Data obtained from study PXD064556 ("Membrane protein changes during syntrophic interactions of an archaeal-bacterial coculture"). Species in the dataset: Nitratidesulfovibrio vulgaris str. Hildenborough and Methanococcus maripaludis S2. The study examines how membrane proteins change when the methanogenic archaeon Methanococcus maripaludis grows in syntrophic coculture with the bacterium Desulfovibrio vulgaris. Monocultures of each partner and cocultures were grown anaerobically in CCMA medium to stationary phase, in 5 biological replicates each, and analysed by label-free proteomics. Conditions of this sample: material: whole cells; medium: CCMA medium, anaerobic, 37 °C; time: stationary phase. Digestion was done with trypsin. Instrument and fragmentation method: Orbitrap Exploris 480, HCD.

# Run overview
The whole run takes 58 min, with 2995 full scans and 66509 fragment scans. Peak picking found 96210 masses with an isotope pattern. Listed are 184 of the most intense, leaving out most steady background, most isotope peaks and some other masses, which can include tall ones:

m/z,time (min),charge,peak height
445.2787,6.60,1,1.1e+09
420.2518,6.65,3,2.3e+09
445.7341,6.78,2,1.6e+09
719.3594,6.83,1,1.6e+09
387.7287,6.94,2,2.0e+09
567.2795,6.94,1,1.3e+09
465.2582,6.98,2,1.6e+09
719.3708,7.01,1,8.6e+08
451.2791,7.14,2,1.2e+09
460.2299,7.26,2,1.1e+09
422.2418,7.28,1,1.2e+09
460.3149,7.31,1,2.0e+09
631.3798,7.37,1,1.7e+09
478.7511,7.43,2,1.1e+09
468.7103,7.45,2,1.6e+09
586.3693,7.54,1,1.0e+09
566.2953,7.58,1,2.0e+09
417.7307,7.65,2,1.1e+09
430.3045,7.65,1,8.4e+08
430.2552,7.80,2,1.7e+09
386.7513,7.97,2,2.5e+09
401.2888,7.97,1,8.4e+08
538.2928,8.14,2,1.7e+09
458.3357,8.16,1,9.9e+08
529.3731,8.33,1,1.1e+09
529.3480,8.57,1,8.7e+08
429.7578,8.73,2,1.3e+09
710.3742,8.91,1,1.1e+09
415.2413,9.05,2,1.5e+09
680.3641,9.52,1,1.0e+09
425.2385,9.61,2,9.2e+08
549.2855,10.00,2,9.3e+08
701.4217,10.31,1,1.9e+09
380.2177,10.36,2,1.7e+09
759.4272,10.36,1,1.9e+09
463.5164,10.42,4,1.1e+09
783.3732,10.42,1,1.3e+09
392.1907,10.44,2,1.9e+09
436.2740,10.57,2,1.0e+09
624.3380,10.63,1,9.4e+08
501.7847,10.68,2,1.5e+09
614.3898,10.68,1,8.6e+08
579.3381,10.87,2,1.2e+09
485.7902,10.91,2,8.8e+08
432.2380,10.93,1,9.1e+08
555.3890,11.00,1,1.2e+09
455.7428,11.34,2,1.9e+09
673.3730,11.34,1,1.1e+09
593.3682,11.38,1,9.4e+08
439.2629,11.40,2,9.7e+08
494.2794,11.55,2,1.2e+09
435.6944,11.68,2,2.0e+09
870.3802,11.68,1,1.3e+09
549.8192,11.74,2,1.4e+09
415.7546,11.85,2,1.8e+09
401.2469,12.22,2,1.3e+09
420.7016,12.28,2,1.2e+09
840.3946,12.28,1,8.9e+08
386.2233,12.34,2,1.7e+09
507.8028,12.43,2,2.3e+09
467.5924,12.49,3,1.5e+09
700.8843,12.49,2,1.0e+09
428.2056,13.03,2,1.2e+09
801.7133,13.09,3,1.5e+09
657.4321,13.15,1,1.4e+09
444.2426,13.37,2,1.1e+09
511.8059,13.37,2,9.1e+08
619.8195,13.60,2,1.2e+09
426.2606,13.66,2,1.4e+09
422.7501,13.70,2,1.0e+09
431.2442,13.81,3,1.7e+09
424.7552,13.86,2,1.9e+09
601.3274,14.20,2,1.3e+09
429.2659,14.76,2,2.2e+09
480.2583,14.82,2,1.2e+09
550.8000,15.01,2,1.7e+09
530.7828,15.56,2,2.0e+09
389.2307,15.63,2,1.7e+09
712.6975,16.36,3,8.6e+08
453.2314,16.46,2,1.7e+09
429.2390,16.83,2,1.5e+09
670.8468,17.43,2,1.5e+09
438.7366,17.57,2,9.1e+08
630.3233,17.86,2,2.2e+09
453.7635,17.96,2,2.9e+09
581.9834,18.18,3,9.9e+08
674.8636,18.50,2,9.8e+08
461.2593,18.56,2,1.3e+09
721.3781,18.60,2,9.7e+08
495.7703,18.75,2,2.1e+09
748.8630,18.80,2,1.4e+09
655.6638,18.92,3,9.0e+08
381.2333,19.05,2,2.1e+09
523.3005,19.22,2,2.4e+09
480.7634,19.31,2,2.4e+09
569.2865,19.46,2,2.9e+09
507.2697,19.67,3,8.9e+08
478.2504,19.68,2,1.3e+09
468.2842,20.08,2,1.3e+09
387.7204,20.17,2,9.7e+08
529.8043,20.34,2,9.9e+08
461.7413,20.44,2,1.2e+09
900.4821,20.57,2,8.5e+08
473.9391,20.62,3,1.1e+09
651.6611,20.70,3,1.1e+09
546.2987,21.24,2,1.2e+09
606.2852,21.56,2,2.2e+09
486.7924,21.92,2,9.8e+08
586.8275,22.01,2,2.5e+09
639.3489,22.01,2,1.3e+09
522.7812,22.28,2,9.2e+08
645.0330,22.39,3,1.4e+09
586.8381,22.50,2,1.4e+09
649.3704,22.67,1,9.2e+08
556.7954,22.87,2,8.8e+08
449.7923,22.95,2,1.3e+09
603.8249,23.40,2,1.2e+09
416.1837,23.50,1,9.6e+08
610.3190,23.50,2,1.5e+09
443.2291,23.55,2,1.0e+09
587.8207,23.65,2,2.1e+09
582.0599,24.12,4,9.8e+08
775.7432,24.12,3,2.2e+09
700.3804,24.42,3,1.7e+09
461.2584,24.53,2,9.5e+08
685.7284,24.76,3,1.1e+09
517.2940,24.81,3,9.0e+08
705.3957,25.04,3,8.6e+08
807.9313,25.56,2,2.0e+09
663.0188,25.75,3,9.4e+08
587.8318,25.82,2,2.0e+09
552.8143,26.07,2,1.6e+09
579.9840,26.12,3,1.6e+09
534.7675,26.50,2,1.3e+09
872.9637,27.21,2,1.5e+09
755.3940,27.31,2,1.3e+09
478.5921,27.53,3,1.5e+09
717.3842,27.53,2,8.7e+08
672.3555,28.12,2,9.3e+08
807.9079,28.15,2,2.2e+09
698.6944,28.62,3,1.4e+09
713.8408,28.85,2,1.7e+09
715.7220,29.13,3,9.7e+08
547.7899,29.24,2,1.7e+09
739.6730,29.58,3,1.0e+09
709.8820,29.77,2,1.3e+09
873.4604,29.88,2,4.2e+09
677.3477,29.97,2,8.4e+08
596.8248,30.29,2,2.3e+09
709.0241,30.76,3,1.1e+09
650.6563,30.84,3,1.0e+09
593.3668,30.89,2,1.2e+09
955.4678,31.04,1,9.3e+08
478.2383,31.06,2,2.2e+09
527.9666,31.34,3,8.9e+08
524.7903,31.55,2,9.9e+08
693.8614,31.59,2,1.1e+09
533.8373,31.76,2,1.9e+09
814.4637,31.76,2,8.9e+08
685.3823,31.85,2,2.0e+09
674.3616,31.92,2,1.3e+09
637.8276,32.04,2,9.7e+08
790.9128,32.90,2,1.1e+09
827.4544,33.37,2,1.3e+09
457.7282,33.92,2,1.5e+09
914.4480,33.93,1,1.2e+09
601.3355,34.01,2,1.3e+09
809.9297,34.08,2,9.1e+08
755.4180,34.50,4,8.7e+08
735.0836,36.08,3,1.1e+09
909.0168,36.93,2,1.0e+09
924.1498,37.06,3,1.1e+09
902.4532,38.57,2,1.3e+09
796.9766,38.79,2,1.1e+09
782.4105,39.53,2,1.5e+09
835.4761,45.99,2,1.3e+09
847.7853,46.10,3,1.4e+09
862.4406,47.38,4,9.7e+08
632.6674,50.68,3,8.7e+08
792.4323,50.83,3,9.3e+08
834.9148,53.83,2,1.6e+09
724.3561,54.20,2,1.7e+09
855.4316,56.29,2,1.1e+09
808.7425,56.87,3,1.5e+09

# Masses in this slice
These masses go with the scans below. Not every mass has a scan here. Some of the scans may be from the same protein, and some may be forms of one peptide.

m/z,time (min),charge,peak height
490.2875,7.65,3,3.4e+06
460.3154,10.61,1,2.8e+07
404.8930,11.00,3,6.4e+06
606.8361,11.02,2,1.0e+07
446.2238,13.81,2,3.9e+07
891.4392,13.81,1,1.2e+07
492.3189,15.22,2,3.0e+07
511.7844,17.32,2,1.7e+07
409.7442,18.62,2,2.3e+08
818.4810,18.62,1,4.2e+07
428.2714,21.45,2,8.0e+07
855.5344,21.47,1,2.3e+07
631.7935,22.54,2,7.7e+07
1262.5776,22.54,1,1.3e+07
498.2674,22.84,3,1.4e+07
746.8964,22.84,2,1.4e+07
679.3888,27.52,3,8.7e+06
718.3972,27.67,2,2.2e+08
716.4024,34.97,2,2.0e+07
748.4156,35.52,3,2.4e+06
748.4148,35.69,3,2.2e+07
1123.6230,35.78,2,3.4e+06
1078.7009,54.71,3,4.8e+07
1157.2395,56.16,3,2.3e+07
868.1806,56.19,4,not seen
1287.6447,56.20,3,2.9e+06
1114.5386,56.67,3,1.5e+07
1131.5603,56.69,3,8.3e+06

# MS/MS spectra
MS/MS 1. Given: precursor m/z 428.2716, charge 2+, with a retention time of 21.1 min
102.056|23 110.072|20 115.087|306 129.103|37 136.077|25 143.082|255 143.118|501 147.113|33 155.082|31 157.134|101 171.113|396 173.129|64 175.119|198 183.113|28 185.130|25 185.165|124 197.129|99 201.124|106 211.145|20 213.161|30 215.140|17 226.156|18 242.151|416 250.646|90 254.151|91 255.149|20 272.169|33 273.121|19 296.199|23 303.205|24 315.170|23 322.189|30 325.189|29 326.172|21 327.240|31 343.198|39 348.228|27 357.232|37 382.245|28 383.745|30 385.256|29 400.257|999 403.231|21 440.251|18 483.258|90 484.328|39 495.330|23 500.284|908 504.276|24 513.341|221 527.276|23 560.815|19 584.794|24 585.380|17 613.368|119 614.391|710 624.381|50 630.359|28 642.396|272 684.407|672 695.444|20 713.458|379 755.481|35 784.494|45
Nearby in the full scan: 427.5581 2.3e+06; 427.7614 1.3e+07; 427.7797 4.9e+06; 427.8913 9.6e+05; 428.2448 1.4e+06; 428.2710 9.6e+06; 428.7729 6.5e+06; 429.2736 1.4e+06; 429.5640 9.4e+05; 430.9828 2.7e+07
Peak annotations: 400.257: y4; 614.391: y6; 143.118: internal AV-CO; 242.151: b3; 171.113: internal AV; 713.458: y7; 115.087: a2; 143.082: b2; 513.341: y5; 201.124: internal VT; 197.129: internal TI-H2O; 254.151: internal PGV; 173.129: internal VT-CO; 784.494: y8; 343.198: b4; 357.232: y7^2; 129.103: y1-H2O; 147.113: y1; 155.082: internal PG; 383.745: y8-H2O^2; 325.189: b4-H2O; 382.245: y4-H2O; 183.113: internal VT-H2O; 348.228: y7-H2O^2; 303.205: y3; 695.444: y7-H2O; 211.145: internal IP; 215.140: internal TI
Plausible peptides:
- AAVTIPGVK (confidence 0.99)

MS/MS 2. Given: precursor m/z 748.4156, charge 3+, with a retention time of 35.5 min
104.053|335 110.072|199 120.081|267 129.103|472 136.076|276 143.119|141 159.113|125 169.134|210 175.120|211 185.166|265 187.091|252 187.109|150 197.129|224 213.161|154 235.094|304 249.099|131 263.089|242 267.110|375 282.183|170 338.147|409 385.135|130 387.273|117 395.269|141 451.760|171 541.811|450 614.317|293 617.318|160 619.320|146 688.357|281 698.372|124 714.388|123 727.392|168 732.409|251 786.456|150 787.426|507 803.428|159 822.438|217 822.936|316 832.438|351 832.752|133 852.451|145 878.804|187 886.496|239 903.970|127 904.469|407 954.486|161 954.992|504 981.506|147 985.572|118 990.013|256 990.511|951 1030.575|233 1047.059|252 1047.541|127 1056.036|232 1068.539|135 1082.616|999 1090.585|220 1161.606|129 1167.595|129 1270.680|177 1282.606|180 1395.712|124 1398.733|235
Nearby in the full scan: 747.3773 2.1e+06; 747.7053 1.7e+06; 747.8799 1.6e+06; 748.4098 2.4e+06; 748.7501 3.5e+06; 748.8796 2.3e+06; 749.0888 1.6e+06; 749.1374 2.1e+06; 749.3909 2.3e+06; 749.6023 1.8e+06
Peak annotations: 1082.616: y10; 787.426: y7; 541.811: y10^2; 338.147: b3; 267.110: b2; 104.053: imm M; 688.357: y6; 120.081: imm F; 732.409: b7; 886.496: y8; 1398.733: y14; 1030.575: b11; 197.129: internal PV; 175.120: y1; 169.134: internal PV-CO; 110.072: imm H; 1270.680: y12; 451.760: b9^2; 282.183: internal API; 617.318: y5; 619.320: b6; 395.269: internal PIAI; 249.099: b2-H2O; 1161.606: b12; 985.572: y9
Plausible peptides:
- EHAPIAILGAGMPVVVAHSFAR (confidence 0.99)

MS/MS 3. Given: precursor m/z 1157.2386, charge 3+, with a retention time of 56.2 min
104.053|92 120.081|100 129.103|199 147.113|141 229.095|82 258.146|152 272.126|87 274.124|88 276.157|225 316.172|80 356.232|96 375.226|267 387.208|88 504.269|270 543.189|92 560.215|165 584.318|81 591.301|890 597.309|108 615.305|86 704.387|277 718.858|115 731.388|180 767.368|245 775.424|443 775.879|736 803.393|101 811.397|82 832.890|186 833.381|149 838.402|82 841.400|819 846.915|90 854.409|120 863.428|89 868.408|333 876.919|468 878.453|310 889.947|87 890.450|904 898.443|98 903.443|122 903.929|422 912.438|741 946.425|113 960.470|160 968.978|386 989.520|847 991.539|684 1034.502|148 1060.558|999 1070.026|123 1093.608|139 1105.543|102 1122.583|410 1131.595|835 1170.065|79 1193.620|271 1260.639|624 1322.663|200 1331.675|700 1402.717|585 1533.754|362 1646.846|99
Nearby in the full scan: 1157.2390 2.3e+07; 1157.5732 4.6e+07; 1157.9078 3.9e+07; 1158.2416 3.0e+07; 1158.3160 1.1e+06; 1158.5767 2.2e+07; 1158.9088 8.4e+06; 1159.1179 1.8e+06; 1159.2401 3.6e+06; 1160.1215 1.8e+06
Peak annotations: 1060.558: y10; 890.450: y8; 591.301: y5; 989.520: y9; 1131.595: y11; 841.400: b16^2; 912.438: b18^2; 775.879: b15^2; 1331.675: y13; 991.539: b10; 1260.639: y12; 1402.717: y14; 876.919: b17^2; 775.424: y7; 903.929: b18-NH3^2; 1122.583: b11; 968.978: b19^2; 1533.754: y15; 868.408: b17-NH3^2; 878.453: b9; 704.387: y6; 1193.620: b12; 504.269: y4; 375.226: y3; 276.157: y2; 1322.663: b13; 129.103: y1-H2O; 832.890: b16-NH3^2; 731.388: b8; 258.146: y2-H2O; 1034.502: b20^2; 147.113: y1; 1070.026: b21^2; 718.858: b14^2; 597.309: b12^2; 1105.543: b22^2; 120.081: imm F; 1646.846: y16; 356.232: b4; 104.053: imm M; 387.208: internal MAAL; 274.124: internal MAA; 272.126: internal AAE; 229.095: internal NN; 584.318: b7; 316.172: internal IMA; 1170.065: b23^2
Plausible peptides:
- KGVAGGNFFIMAENNMAALMAAEAAVDAISEVEK (confidence 0.99)

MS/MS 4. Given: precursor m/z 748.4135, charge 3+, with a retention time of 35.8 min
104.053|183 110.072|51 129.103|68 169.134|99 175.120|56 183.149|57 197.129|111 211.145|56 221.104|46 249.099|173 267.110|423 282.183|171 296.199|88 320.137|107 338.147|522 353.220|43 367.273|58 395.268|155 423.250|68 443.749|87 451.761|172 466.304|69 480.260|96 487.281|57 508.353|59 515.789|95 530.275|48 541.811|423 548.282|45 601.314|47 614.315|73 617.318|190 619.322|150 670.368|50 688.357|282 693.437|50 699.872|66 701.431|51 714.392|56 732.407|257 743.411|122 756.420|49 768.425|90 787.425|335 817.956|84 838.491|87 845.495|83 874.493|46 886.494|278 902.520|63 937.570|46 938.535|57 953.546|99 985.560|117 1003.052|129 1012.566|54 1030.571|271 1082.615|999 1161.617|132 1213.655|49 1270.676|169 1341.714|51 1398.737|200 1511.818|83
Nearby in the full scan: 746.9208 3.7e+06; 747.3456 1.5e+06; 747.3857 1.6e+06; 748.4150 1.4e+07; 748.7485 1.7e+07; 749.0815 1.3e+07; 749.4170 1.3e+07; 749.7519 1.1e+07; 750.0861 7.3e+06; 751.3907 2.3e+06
Same precursor as scan 2 and at about the same time. Recurring here: scan 2's y6, y7, y8, y9, y10, y10^2, y12 and y14.
Peak annotations: 1082.615: y10; 338.147: b3; 267.110: b2; 541.811: y10^2; 787.425: y7; 688.357: y6; 886.494: y8; 1030.571: b11; 732.407: b7; 1398.737: y14; 617.318: y5; 104.053: imm M; 249.099: b2-H2O; 451.761: b9^2; 282.183: internal API; 1270.676: y12; 395.268: internal PIAI; 619.322: b6; 1161.617: b12; 985.560: y9; 197.129: internal PV; 320.137: b3-H2O; 169.134: internal PV-CO; 953.546: y19^2; 480.260: y4; 515.789: b11^2; 296.199: internal PVV; 443.749: y8^2; 1511.818: y15; 845.495: b8; 466.304: internal PVVVA; 423.250: b8^2; 699.872: y14^2; 902.520: b9; 508.353: internal PIAIL; 487.281: b10^2; 183.149: internal PI-CO; 175.120: y1; 211.145: internal PI; 714.392: b7-H2O; 1012.566: b11-H2O; 1341.714: y13; 110.072: imm H; 670.368: b14-H2O^2; 756.420: y15^2; 1213.655: y11; 530.275: b5-H2O; 601.314: b6-H2O; 548.282: b5; 353.220: internal APIA
Plausible peptides:
- EHAPIAILGAGMPVVVAHSFAR (confidence 0.99)

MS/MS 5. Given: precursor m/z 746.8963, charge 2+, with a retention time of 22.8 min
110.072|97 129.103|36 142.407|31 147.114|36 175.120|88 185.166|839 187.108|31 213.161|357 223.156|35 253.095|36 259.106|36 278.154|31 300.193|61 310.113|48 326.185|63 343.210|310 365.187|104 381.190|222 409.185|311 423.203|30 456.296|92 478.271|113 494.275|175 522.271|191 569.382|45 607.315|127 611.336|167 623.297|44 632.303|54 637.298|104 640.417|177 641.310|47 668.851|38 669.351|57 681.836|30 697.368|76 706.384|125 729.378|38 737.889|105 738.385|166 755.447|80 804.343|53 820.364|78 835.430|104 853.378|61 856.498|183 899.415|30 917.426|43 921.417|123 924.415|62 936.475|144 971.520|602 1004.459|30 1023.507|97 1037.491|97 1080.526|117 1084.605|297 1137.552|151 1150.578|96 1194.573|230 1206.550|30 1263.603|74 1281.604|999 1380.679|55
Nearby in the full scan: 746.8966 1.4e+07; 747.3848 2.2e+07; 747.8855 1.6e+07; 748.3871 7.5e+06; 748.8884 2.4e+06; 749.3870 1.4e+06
Peak annotations: 971.520: y9; 409.185: b4; 343.210: y3; 1084.605: y10; 381.190: a4; 522.271: b5; 856.498: y8; 640.417: y6; 494.275: a5; 611.336: y11^2; 738.385: parent-NH3^2; 737.889: parent-H2O^2; 637.298: b6; 110.072: imm H; 1037.491: b10; 1150.578: b11; 456.296: y4; 175.120: y1; 755.447: y7; 697.368: y13^2; 326.185: y3-NH3; 924.415: b9; 853.378: b8; 669.351: y12^2+i; 569.382: y5; 668.851: y12^2; 253.095: internal DH; 129.103: a2; 423.203: internal GDHI
Plausible peptides:
- VGDHIDTDAIIPAR (confidence 0.99)
Probable co-eluting peptide: IVSGGGSTEVELSMK (2+), giving 147.114: y1; 213.161: b2; 278.154: y2; 300.193: b3; 365.187: y3; 478.271: y4; 607.315: y5; 706.384: y6; 835.430: y7; 936.475: y8; 1023.507: y9; 1080.526: y10; 1137.552: y11; 1194.573: y12; 1281.604: y13; 1380.679: y14

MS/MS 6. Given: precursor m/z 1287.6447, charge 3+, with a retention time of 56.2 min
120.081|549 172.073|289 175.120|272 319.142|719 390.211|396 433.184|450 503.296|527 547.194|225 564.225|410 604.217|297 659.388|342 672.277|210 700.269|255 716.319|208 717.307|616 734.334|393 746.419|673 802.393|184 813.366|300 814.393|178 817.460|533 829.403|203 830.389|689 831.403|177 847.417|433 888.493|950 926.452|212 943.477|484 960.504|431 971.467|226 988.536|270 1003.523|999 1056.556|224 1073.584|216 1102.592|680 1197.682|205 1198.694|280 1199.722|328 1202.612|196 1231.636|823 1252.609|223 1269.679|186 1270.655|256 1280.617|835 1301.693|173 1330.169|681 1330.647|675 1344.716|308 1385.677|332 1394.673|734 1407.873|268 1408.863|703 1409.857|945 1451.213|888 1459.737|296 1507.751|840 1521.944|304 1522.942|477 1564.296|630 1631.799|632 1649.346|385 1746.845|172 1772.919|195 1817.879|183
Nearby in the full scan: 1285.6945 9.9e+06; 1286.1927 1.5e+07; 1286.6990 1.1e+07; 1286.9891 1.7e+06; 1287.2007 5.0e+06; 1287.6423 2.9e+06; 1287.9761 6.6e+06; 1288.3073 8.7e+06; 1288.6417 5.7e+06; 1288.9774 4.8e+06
Peak annotations: 1003.523: y10; 888.493: y9; 1451.213: y28^2; 1507.751: y29^2; 1280.617: y25^2; 1231.636: y12; 1394.673: y27^2; 319.142: b3; 830.389: b8-NH3; 1102.592: y11; 746.419: y7; 1631.799: y16; 1564.296: y30^2; 717.307: b7-NH3; 120.081: imm F; 817.460: y8; 503.296: y4; 943.477: b9-NH3; 433.184: b4; 847.417: b8; 960.504: b9; 564.225: b5; 390.211: y3; 734.334: b7; 1649.346: y32^2; 659.388: y6; 1385.677: y27-H2O^2; 1344.716: y13; 604.217: b6-NH3; 1459.737: y14; 172.073: b2; 175.120: y1; 547.194: b5-NH3; 1056.556: b10-NH3; 1073.584: b10; 716.319: b7-H2O; 829.403: b8-H2O; 1817.879: y18; 1301.693: b12; 1746.845: y17
Plausible peptides:
- NGFNMGLLLLEVGDDVDKIADGDDIEVDAASGVITNR (confidence 0.99)

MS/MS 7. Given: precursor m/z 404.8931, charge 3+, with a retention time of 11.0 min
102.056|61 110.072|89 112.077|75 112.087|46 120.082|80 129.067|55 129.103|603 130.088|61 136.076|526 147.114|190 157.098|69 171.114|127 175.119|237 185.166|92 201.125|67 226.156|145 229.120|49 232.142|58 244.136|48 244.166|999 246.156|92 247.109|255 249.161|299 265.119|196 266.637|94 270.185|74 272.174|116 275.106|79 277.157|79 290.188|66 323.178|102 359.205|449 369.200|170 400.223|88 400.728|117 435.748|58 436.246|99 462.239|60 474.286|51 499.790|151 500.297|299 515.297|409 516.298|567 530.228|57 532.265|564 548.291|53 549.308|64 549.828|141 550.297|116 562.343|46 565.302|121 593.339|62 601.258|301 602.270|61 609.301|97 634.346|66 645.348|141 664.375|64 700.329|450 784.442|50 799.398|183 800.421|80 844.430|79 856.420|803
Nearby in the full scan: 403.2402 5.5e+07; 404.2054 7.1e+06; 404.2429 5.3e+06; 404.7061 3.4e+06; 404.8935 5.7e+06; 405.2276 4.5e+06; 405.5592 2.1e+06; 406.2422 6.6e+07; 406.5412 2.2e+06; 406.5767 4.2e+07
Peak annotations: 244.166: y2; 129.103: y1-H2O; 147.114: y1; 226.156: y2-H2O; 171.114: b2; 550.297: y10^2; 844.430: y7; 270.185: b3; 130.088: y1-NH3; 102.056: imm E; 112.087: imm R-NH3
Plausible peptides:
- LGVVAEREDPK (confidence 0.90)

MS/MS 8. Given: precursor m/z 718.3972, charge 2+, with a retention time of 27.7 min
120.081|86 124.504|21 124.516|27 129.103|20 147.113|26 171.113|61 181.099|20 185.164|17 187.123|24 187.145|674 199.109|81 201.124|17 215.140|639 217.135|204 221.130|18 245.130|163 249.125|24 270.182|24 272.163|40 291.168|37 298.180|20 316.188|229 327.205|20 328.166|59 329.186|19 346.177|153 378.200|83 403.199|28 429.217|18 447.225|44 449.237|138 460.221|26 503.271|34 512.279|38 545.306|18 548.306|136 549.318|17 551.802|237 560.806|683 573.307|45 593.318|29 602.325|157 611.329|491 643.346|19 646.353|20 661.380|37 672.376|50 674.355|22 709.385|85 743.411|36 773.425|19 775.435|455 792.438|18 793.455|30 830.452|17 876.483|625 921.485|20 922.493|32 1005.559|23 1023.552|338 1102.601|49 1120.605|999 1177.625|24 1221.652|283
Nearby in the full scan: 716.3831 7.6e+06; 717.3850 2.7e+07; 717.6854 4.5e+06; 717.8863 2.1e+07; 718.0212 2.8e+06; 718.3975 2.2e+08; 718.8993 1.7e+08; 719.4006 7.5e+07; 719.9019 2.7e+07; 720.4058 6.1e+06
Peak annotations: 1120.605: y12; 560.806: y12^2; 187.145: a2; 215.140: b2; 876.483: y10; 611.329: y13^2; 775.435: y9; 1023.552: y11; 1221.652: y13; 551.802: y12-H2O^2; 316.188: b3; 217.135: internal PF-CO; 245.130: internal PF; 602.325: y13-H2O^2; 346.177: internal TPF; 449.237: y5; 548.306: y6; 120.081: imm F; 709.385: parent-H2O^2; 378.200: y4; 199.109: internal TP; 171.113: internal GI; 328.166: internal TPF-H2O; 1102.601: y12-H2O; 573.307: internal PFTGGI; 447.225: internal TPFT; 512.279: y11^2; 291.168: y3; 503.271: y11-H2O^2; 403.199: internal PFTG; 460.221: internal PFTGG; 147.113: y1; 270.182: internal GIV; 249.125: internal FT; 129.103: y1-H2O; 298.180: b3-H2O; 327.205: internal GGIV; 181.099: internal TP-H2O; 643.346: b6-H2O; 329.186: internal TGGI; 221.130: internal FT-CO
Plausible peptides:
- TITPFTGGIVASGSK (confidence 0.99)

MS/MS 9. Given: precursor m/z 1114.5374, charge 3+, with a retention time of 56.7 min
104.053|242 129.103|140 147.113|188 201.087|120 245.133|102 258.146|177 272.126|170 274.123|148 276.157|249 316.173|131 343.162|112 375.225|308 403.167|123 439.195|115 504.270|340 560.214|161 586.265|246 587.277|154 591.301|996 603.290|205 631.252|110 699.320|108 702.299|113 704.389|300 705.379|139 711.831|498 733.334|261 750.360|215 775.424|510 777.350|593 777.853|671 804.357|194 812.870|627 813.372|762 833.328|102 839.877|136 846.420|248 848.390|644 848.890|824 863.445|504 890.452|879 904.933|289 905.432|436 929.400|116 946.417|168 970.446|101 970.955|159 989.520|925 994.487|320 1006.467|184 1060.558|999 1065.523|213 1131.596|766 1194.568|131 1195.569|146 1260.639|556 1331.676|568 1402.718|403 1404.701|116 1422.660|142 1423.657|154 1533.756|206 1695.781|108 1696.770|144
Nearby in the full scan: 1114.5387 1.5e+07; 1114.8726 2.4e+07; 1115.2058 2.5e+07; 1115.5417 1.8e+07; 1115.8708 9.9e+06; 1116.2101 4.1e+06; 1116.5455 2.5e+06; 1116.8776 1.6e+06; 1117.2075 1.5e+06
Compared with scan 3, the neutral mass is about 128.10 Da lighter. The peaks in common include scan 3's y8, y9, y10, y11, y12, y13, y14 and y15. Moved by the same mass: scan 3's b8 to 603.290 (b7 here), b9 to 750.360 (b8 here), b10 to 863.445 (b9 here), b11 to 994.487 (b10 here), b12 to 1065.523 (b11 here).
Peak annotations: 1060.558: y10; 591.301: y5; 989.520: y9; 890.452: y8; 1131.596: y11; 1331.676: y13; 1260.639: y12; 775.424: y7; 863.445: b9; 1402.718: y14; 504.270: y4; 994.487: b10; 375.225: y3; 704.389: y6; 733.334: b8-NH3; 276.157: y2; 846.420: b9-NH3; 586.265: b7-NH3; 104.053: imm M; 750.360: b8; 1065.523: b11; 1533.756: y15; 603.290: b7; 147.113: y1; 258.146: y2-H2O; 272.126: internal AAE; 1423.657: b14+i; 274.123: internal MAA; 1195.569: b12+i; 1696.770: b17+i; 1422.660: b14; 129.103: a2; 316.173: internal IMA; 1194.568: b12; 403.167: internal MAAE; 201.087: internal AE; 439.195: b6-NH3; 343.162: internal AAEA; 1695.781: b17; 245.133: internal IM
Plausible peptides:
- GVAGGNFFIMAENNMAALMAAEAAVDAISEVEK (confidence 0.99)

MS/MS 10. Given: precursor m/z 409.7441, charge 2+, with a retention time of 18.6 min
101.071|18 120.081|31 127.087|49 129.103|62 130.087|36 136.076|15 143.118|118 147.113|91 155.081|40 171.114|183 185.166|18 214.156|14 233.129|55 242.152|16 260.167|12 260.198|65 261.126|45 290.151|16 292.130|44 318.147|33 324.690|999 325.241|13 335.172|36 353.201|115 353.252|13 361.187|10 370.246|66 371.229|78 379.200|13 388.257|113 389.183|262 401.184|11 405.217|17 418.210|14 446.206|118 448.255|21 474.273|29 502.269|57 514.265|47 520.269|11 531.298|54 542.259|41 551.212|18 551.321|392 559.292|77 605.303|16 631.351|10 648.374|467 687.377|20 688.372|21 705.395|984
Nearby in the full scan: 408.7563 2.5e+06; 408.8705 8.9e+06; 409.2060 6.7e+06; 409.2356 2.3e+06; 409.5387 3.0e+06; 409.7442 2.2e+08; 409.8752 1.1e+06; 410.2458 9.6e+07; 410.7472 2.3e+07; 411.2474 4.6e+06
Peak annotations: 324.690: y5^2; 705.395: y6; 648.374: y5; 551.321: y4; 389.183: internal PYQ; 171.114: b2; 446.206: internal GPYQ; 143.118: a2; 353.201: y6^2; 388.257: y3; 147.113: y1; 371.229: y3-NH3; 559.292: b5; 370.246: y3-H2O; 260.198: y2; 129.103: y1-H2O; 502.269: internal PYQI; 233.129: internal PY-CO; 531.298: a5; 127.087: internal GP-CO; 261.126: internal PY; 292.130: internal YQ; 542.259: b5-NH3; 155.081: internal GP; 130.087: y1-NH3; 318.147: internal GPY; 688.372: y6-NH3; 101.071: imm Q; 405.217: internal YQI; 242.152: internal QI; 136.076: imm Y; 214.156: internal QI-CO; 631.351: y5-NH3
Plausible peptides:
- LGPYQIK (confidence 0.99)

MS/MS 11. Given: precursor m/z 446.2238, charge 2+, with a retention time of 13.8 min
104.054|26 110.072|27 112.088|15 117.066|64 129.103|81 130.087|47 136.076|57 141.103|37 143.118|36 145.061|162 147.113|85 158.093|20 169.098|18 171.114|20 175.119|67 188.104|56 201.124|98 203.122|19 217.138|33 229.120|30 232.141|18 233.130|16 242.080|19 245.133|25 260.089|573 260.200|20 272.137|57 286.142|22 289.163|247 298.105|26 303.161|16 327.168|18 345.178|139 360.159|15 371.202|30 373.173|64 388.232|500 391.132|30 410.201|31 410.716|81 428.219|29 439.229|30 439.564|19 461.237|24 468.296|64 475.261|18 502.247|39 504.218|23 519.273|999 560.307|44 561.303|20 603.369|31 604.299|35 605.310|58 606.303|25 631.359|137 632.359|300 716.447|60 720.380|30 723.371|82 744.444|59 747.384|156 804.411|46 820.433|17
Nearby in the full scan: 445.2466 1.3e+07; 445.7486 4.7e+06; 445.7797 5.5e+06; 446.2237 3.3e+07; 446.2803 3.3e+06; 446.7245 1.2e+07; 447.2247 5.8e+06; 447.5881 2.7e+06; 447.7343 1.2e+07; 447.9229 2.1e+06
Peak annotations: 519.273: y5; 260.089: b3; 388.232: y4; 632.359: y6; 289.163: y3; 145.061: b2; 747.384: y7; 345.178: a4; 201.124: internal DI-CO; 175.119: y1; 117.066: a2; 373.173: b4; 272.137: y3-NH3; 804.411: y8; 502.247: y5-NH3; 217.138: internal IM-CO; 229.120: internal DI; 371.202: y4-NH3; 104.054: imm M; 245.133: internal IM; 504.218: b5; 286.142: internal GDI; 158.093: y1-NH3; 242.080: b3-H2O; 232.141: y2; 112.088: imm R-NH3; 360.159: internal DIM
Plausible peptides:
- SGDIMVGGR (confidence 0.99)

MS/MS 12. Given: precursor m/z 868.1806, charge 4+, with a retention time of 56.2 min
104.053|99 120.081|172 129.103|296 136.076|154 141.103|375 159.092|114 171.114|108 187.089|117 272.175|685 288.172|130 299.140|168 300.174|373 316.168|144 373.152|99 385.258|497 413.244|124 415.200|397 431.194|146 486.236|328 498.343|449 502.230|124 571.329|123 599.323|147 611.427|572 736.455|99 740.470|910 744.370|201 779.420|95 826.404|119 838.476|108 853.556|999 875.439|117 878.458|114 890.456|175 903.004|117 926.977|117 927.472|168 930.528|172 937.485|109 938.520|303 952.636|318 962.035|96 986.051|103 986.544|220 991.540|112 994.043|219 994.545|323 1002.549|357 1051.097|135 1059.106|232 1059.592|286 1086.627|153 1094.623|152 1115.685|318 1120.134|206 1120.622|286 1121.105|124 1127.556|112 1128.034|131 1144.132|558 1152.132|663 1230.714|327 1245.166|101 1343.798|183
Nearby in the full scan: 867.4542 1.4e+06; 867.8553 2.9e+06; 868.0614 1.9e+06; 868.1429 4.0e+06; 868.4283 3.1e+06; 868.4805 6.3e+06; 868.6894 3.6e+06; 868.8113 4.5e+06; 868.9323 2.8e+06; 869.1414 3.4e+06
The same neutral mass as scan 3, at another charge and at about the same time. Shared peaks include scan 3's b9, b10 and y8.
Peak annotations: 385.258: a5; 129.103: y1-H2O; 890.456: y8; 120.081: imm F; 413.244: b5; 878.458: b9; 991.540: b10; 104.053: imm M
Plausible peptides:
- KGVAGGNFFIMAENNMAALMAAEAAVDAISEVEK (confidence 0.60)

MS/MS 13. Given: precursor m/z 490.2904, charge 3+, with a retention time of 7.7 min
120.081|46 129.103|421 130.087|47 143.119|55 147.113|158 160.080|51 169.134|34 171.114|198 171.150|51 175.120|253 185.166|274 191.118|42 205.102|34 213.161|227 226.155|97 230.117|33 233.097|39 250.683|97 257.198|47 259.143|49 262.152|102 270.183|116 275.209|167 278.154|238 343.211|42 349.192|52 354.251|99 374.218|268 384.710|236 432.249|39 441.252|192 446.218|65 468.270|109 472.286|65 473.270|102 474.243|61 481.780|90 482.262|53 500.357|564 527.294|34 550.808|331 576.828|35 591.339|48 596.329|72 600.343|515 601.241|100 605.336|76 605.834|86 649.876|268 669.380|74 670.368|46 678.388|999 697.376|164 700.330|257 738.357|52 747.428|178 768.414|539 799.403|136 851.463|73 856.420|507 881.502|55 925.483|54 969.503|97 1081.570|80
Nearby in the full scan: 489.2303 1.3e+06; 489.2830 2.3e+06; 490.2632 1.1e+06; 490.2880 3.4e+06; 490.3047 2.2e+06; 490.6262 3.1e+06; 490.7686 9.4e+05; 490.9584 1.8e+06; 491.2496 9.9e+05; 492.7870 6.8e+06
Compared with scan 7, this peptide measures about 256.19 Da heavier. The peaks in common include scan 7's b2, b3 and y1. Shifted by that mass, divided by the ion's charge: scan 7's y2 to 500.357 (y4 here), y10^2 to 678.388 (y12^2 here).
Peak annotations: 678.388: y12^2; 500.357: y4; 600.343: y10^2; 129.103: y1-H2O; 550.808: y9^2; 649.876: y11^2; 171.114: b2; 275.209: y2; 147.113: y1; 270.183: b3; 354.251: internal PKK; 969.503: b9; 250.683: y4^2; 669.380: y12-H2O^2; 143.119: a2; 591.339: y10-H2O^2; 257.198: y2-H2O; 130.087: y1-NH3
Plausible peptides:
- LGVVAEREDPKKK (confidence 0.99)
Probable co-eluting peptide: VLATQHGVR (2+), giving 175.120: y1; 213.161: b2; 468.270: y4; 596.329: y5; 697.376: y6; 768.414: y7; 881.502: y8

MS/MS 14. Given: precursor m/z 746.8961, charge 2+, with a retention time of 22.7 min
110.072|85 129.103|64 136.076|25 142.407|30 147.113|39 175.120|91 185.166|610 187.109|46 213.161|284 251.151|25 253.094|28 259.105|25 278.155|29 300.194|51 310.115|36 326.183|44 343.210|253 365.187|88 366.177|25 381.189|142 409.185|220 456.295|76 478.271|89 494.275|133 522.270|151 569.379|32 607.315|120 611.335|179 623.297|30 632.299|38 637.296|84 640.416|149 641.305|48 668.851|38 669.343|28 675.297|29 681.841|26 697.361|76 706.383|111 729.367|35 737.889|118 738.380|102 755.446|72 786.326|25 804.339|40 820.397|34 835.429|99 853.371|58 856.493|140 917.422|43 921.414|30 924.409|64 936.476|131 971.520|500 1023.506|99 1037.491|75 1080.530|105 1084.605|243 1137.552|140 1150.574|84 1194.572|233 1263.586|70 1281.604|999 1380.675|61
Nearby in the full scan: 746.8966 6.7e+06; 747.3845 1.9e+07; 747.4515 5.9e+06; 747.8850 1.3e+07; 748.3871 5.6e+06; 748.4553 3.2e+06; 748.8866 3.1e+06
Same precursor as scan 5 and at about the same time. Recurring here: that scan's y6, y7, y8, y9, y10, y11^2, y12^2 and y13^2.
Peak annotations: 971.520: y9; 343.210: y3; 1084.605: y10; 409.185: b4; 611.335: y11^2; 522.270: b5; 640.416: y6; 381.189: a4; 856.493: y8; 494.275: a5; 737.889: parent-H2O^2; 738.380: parent-NH3^2; 175.120: y1; 110.072: imm H; 1150.574: b11; 637.296: b6; 456.295: y4; 697.361: y13^2; 1037.491: b10; 755.446: y7; 924.409: b9; 129.103: a2; 853.371: b8; 326.183: y3-NH3; 668.851: y12^2; 310.115: internal GDH; 569.379: y5; 253.094: internal DH; 251.151: internal HI; 366.177: internal DHI
Plausible peptides:
- VGDHIDTDAIIPAR (confidence 0.99)
Probable co-eluting peptide: IVSGGGSTEVELSMK (2+), giving 147.113: y1; 213.161: b2; 278.155: y2; 300.194: b3; 365.187: y3; 478.271: y4; 607.315: y5; 706.383: y6; 835.429: y7; 936.476: y8; 1023.506: y9; 1080.530: y10; 1137.552: y11; 1194.572: y12; 1281.604: y13; 1380.675: y14

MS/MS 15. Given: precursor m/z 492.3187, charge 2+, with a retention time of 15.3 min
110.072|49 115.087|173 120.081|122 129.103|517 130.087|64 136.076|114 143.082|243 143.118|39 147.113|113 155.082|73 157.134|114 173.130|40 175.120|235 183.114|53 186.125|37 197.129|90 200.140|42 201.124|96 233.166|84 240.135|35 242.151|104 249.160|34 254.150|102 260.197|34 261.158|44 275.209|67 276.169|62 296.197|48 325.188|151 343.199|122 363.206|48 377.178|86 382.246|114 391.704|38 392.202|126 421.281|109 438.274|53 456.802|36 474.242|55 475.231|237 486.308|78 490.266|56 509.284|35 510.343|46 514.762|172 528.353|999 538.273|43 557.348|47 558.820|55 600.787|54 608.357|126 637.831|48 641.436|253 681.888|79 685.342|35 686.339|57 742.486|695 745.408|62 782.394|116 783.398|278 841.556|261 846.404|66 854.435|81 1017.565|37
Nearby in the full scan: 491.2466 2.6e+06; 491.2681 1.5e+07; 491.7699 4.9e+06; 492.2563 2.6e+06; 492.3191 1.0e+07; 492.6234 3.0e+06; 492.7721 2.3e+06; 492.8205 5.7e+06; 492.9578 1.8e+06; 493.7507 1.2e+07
Compared with scan 1, this peptide measures about 128.09 Da heavier. Shared peaks include that scan's b2, b3, b4 and y1. Shifted by that mass, divided by the ion's charge: that scan's y4 to 528.353 (y5 here), y5 to 641.436 (y6 here), y6 to 742.486 (y7 here), y7 to 841.556 (y8 here), y7^2 to 421.281 (y8^2 here).
Peak annotations: 528.353: y5; 742.486: y7; 129.103: y1-H2O; 841.556: y8; 641.436: y6; 143.082: b2; 115.087: a2; 325.188: b4-H2O; 343.199: b4; 382.246: internal PGVK; 147.113: y1; 421.281: y8^2; 242.151: b3; 254.150: internal PGV; 201.124: internal VT; 155.082: internal PG; 275.209: y2; 130.087: y1-NH3; 183.114: internal VT-H2O; 438.274: b5-H2O; 173.130: internal VT-CO; 456.802: y9^2
Plausible peptides:
- AAVTIPGVKK (confidence 0.99)

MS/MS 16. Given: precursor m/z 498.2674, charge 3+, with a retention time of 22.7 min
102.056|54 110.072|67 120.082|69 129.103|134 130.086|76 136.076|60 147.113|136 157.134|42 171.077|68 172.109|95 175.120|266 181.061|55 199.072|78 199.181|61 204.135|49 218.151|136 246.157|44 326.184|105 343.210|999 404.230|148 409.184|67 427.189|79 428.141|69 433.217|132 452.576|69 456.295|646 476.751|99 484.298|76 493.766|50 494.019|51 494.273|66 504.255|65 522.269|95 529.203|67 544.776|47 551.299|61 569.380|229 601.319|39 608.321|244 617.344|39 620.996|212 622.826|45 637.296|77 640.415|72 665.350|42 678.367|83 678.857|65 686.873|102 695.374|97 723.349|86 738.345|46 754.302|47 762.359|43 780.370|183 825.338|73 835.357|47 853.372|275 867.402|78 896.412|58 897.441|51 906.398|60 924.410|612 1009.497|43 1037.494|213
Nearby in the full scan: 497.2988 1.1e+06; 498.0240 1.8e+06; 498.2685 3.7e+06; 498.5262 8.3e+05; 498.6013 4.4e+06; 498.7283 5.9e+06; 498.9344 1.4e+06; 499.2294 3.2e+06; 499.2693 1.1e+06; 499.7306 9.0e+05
The same neutral mass as scan 5, at another charge and at about the same time. Recurring here: that scan's b8, b9, b10, y1, y3, y4, y5 and y6.
Peak annotations: 343.210: y3; 456.295: y4; 924.410: b9; 853.372: b8; 175.120: y1; 569.380: y5; 1037.494: b10; 129.103: a2; 326.184: y3-NH3; 172.109: y3^2; 522.269: b5; 427.189: b8^2; 637.296: b6; 640.415: y6; 110.072: imm H; 409.184: b4; 494.273: a5; 504.255: b5-H2O; 906.398: b9-H2O; 896.412: a9; 835.357: b8-H2O; 738.345: b7; 246.157: y2; 1009.497: a10
Plausible peptides:
- VGDHIDTDAIIPAR (confidence 0.99)
Probable co-eluting peptide: ESGDGFWAK (2+), giving 147.113: y1; 218.151: y2; 404.230: y3; 551.299: y4; 608.321: y5; 723.349: y6; 780.370: y7; 867.402: y8

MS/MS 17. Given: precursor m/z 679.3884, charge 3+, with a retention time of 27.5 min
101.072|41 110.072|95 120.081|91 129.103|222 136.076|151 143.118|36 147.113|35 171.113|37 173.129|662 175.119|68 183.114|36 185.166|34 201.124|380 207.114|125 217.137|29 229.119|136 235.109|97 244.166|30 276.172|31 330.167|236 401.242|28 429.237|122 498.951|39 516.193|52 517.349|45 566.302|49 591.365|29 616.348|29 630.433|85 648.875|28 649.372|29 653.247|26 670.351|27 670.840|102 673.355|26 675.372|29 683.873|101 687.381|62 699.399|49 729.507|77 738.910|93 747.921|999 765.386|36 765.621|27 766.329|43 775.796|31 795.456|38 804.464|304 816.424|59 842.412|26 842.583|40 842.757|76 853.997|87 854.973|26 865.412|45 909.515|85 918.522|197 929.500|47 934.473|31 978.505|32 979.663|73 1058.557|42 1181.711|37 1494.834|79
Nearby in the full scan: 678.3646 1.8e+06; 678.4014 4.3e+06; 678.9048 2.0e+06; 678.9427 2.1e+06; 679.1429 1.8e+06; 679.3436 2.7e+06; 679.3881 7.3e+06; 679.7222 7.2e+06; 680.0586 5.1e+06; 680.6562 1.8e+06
Peak annotations: 747.921: y13^2; 173.129: a2; 201.124: b2; 804.464: y14^2; 330.167: b3; 129.103: y1-H2O; 918.522: y16^2; 229.119: internal VE; 429.237: b4; 110.072: imm H; 738.910: y13-H2O^2; 853.997: y15^2; 630.433: y5; 909.515: y16-H2O^2; 1494.834: y13; 729.507: y6; 516.193: internal PTDSD; 699.399: y12^2; 517.349: y4; 842.583: y7; 795.456: y14-H2O^2; 1181.711: y10; 183.114: b2-H2O; 147.113: y1; 649.372: y11^2+i; 401.242: a4; 648.875: y11^2
Plausible peptides:
- TVEVLPTDSDHLVLTIRK (confidence 0.99)

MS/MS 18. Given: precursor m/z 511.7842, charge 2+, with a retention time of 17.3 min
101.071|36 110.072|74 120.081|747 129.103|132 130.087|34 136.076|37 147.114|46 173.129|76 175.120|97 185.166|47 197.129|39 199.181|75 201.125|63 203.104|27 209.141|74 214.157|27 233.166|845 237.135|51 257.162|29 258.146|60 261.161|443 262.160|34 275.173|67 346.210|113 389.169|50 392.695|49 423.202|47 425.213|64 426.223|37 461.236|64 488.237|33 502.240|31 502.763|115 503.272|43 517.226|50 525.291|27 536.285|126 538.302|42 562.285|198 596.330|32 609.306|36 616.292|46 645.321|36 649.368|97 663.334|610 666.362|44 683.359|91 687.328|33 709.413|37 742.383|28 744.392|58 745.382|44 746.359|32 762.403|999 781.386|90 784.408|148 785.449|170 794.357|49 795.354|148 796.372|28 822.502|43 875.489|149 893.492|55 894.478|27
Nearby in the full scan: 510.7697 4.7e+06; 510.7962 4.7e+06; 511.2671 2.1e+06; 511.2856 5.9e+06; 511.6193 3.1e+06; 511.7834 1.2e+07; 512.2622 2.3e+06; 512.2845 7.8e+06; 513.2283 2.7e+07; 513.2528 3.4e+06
Peak annotations: 762.403: y7; 233.166: a2; 120.081: imm F; 663.334: y6; 261.161: b2; 562.285: y5; 875.489: y8; 129.103: y1-H2O; 346.210: y3; 173.129: internal VT-CO; 275.173: y2; 461.236: y4; 201.125: internal VT; 258.146: y2-NH3; 744.392: y7-H2O; 389.169: internal TTDA; 147.114: y1; 745.382: y7-NH3; 503.272: parent-NH3^2; 645.321: y6-H2O; 101.071: imm Q; 130.087: y1-NH3; 257.162: y2-H2O; 203.104: internal TT
Plausible peptides:
- FLVTTDAQK (confidence 0.99)
Probable co-eluting peptide: HADVLLVTGTVNHR (3+), giving 175.120: y1; 423.202: b4; 426.223: y3; 525.291: y4; 536.285: b5; 649.368: b6; 683.359: y6; 784.408: y7

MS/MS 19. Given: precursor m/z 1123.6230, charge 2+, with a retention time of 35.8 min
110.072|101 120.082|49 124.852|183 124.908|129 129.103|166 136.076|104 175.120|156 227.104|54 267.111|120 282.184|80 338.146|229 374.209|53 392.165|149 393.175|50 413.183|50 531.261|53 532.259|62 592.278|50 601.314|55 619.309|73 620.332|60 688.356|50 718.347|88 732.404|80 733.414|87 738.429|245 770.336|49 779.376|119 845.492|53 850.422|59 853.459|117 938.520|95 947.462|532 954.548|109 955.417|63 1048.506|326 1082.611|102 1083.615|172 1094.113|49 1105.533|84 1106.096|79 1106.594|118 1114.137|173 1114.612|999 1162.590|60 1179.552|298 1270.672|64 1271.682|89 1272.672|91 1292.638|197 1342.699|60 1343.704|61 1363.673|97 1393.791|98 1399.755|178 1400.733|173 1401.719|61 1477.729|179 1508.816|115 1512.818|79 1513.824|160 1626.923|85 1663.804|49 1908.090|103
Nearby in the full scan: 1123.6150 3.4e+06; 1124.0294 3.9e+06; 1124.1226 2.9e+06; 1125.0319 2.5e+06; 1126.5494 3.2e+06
Peak annotations: 338.146: b3; 1083.615: y10+i; 175.120: y1; 267.111: b2; 1082.611: y10; 110.072: imm H; 1271.682: y12+i; 733.414: b7+i; 1626.923: b17; 732.404: b7; 1270.672: y12; 601.314: b6-H2O; 845.492: b8; 688.356: y6; 120.082: imm F
Plausible peptides:
- EHAPIAILGAGMPVVVAHSFAR selected as M+3 (confidence 0.85)

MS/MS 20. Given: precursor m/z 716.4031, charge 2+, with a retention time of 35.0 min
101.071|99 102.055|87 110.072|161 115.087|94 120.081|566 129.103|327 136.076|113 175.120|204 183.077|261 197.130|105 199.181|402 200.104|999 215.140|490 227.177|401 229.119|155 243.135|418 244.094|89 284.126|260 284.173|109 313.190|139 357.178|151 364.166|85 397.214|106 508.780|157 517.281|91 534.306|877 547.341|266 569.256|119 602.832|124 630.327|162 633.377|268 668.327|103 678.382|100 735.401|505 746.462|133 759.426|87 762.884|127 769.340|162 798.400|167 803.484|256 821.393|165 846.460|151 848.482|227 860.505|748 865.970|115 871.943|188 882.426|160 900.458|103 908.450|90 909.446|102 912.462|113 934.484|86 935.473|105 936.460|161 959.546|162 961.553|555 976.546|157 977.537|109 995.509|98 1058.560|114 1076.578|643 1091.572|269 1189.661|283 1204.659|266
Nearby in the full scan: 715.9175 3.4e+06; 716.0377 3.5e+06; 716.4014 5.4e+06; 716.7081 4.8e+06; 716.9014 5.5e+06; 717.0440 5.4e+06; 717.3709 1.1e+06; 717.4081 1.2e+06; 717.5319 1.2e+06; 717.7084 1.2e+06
Peak annotations: 534.306: y4; 860.505: y8; 1076.578: y10; 961.553: y9; 215.140: a2; 243.135: b2; 1189.661: y11; 633.377: y5; 803.484: y7; 175.120: y1; 746.462: y6; 1058.560: y10-H2O; 136.076: imm Y; 977.537: b10-H2O; 668.327: b7-H2O; 517.281: y4-NH3; 102.055: a1
Plausible peptides:
- ELLDTGGLVPYVR (confidence 0.99)
Probable co-eluting peptide: LLLDQLGMPFRK (2+), giving 227.177: b2; 547.341: y4; 678.382: y5; 735.401: y6; 848.482: y7; 976.546: y8; 1091.572: y9; 1204.659: y10

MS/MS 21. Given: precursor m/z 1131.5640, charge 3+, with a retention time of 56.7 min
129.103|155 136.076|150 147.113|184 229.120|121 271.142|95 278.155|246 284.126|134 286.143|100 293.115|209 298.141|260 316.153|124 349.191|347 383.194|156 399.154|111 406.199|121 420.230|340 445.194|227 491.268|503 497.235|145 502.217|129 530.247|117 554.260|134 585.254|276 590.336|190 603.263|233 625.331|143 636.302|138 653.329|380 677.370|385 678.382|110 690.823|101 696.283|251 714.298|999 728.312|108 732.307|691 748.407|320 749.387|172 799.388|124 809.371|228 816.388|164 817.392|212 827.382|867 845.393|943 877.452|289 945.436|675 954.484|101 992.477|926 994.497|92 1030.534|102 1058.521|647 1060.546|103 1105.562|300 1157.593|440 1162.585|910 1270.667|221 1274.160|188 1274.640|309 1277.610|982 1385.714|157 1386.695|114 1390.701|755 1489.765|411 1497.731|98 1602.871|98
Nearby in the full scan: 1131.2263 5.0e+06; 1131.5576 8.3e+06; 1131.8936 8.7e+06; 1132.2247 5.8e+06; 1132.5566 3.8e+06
Peak annotations: 714.298: b7-H2O; 1277.610: y13; 845.393: b8; 992.477: y10; 1162.585: y12; 827.382: b8-H2O; 1390.701: y14; 732.307: b7; 491.268: y5; 1489.765: y15; 677.370: y7; 349.191: y3; 420.230: y4; 748.407: y8; 1105.562: y11; 877.452: y9; 585.254: b6-H2O; 298.141: b3-H2O; 278.155: y2; 603.263: b6; 445.194: b4; 293.115: internal YE; 590.336: y6; 147.113: y1; 383.194: internal PADV; 129.103: y1-H2O; 136.076: imm Y; 497.235: internal PADVN; 284.126: internal PAD; 554.260: internal PADVNG; 502.217: b5; 316.153: b3; 406.199: internal YEI; 229.120: internal VE; 1386.695: y27-NH3^2; 286.143: internal VEG; 271.142: internal VNG
Plausible peptides:
- DTVEGTEIPADVNGVYEIVIDGIDEASVAAAMK selected as M+1 (confidence 0.65)
- DTVEGTEIPADVN[Deamidated]GVYEIVIDGIDEASVAAAMK (confidence 0.30)
A deamidated peptide is hard to tell from a heavier isotope of the unmodified one.

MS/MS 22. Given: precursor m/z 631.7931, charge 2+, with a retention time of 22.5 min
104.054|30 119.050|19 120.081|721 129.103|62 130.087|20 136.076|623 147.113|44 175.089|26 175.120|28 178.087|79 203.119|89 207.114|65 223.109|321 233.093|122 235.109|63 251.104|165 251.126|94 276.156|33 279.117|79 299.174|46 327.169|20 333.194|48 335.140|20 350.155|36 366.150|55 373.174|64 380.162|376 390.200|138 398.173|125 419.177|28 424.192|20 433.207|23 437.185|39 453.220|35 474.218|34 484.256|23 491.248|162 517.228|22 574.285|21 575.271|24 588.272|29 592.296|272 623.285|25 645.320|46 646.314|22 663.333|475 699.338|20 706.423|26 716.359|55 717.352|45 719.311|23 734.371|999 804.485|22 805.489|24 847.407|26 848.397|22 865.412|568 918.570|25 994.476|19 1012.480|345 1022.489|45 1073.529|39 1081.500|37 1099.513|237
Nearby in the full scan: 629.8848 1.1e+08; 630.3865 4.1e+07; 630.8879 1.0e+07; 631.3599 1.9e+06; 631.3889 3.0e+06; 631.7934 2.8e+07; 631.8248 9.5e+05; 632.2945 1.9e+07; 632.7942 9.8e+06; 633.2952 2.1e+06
Peak annotations: 734.371: y7; 120.081: imm F; 136.076: imm Y; 865.412: y8; 663.333: y6; 380.162: b3-H2O; 1012.480: y9; 223.109: a2; 592.296: y5; 1099.513: y10; 251.104: b2; 491.248: y4; 390.200: y3; 398.173: b3; 233.093: b2-H2O; 279.117: internal FM; 207.114: internal SF-CO; 373.174: y3-NH3; 235.109: internal SF; 129.103: y1-H2O; 366.150: internal SFM; 716.359: y7-H2O; 645.320: y6-H2O; 147.113: y1; 437.185: internal SFMA; 1081.500: y10-H2O; 350.155: internal FMA; 474.218: y4-NH3; 276.156: y2; 104.054: imm M; 847.407: y8-H2O; 575.271: y5-NH3; 433.207: y8^2; 574.285: y5-H2O; 130.087: y1-NH3; 994.476: y9-H2O
Plausible peptides:
- YSFMAATTNEK (confidence 0.99)

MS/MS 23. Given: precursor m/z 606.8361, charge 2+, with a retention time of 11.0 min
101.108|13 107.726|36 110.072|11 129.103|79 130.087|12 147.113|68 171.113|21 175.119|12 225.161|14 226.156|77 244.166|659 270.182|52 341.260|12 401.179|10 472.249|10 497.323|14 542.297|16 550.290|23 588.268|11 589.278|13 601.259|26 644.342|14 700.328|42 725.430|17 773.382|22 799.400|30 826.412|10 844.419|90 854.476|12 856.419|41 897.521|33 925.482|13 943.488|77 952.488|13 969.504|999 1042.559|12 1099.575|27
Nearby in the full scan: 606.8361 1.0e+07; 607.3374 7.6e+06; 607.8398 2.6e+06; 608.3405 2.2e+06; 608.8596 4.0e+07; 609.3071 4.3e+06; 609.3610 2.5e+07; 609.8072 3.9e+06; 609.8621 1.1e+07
Same neutral mass as scan 7, at another charge and at about the same time. Recurring here: that scan's b2, b3, y1, y2, y7 and y10^2.
Peak annotations: 969.504: b9; 244.166: y2; 844.419: y7; 129.103: y1-H2O; 226.156: y2-H2O; 943.488: y8; 147.113: y1; 270.182: b3; 1099.575: y10; 550.290: y10^2; 773.382: y6; 171.113: b2; 725.430: b7; 644.342: y5; 101.108: imm K; 925.482: y8-H2O; 1042.559: y9; 854.476: b8; 130.087: y1-NH3; 826.412: y7-H2O; 472.249: y8^2; 401.179: internal RED
Plausible peptides:
- LGVVAEREDPK (confidence 0.99)

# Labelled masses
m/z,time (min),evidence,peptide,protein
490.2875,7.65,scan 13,LGVVAEREDPKKK,"Biopolymer transport protein, ExbD/TolR family (Q726K7)"
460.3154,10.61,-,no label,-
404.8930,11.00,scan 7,LGVVAEREDPK,"Biopolymer transport protein, ExbD/TolR family (Q726K7)"
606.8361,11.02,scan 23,LGVVAEREDPK,"Biopolymer transport protein, ExbD/TolR family (Q726K7)"
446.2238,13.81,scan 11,SGDIMVGGR,leuD
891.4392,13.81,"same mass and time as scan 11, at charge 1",SGDIMVGGR,leuD
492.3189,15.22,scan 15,AAVTIPGVKK,ftr
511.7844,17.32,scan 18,FLVTTDAQK,leuD
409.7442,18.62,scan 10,LGPYQIK,ftr
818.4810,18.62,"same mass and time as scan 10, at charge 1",LGPYQIK,ftr
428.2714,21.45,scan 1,AAVTIPGVK,ftr
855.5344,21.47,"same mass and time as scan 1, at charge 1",AAVTIPGVK,ftr
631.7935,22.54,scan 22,YSFMAATTNEK,ftr
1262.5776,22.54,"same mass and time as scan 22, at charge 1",YSFMAATTNEK,ftr
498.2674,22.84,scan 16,VGDHIDTDAIIPAR,leuD
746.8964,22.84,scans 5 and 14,VGDHIDTDAIIPAR,leuD
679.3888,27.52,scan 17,TVEVLPTDSDHLVLTIRK,"Biopolymer transport protein, ExbD/TolR family (Q726K7)"
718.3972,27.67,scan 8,TITPFTGGIVASGSK,ftr
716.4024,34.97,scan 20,ELLDTGGLVPYVR,leuD
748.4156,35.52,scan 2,EHAPIAILGAGMPVVVAHSFAR,leuD
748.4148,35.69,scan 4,EHAPIAILGAGMPVVVAHSFAR,leuD
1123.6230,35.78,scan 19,EHAPIAILGAGMPVVVAHSFAR selected as M+3,leuD
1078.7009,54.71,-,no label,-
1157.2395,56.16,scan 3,KGVAGGNFFIMAENNMAALMAAEAAVDAISEVEK,ftr
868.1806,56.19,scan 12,KGVAGGNFFIMAENNMAALMAAEAAVDAISEVEK (uncertain),"ftr, if the peptide is right"
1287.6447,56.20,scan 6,NGFNMGLLLLEVGDDVDKIADGDDIEVDAASGVITNR,leuD
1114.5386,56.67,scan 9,GVAGGNFFIMAENNMAALMAAEAAVDAISEVEK,ftr
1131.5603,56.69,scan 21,DTVEGTEIPADVNGVYEIVIDGIDEASVAAAMK selected as M+1 (uncertain),ftr

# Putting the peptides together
- Scans 1, 3, 8, 9, 10, 15, 21 and 22: 8 peptides of Formylmethanofuran--tetrahydromethanopterin formyltransferase (ftr, Q6LWU5, Methanococcus maripaludis). These scans cover residues 162-210, 218-228, 235-267, 272-281 and 291-297 of its 302 residues. Scan 12 may belong here too.
- Scans 2, 4, 5, 6, 11, 14, 16, 18, 19 and 20: 6 peptides of 3-isopropylmalate dehydratase small subunit (leuD, Q726X3, Nitratidesulfovibrio vulgaris). These scans cover residues 10-32, 51-59, 68-89, 94-130 and 147-159 of its 167 residues.
- Scans 7, 13, 17 and 23: 3 peptides of Biopolymer transport protein, ExbD/TolR family (DVU_3100, Q726K7, Nitratidesulfovibrio vulgaris). These scans cover residues 51-68 and 127-139 of its 139 residues.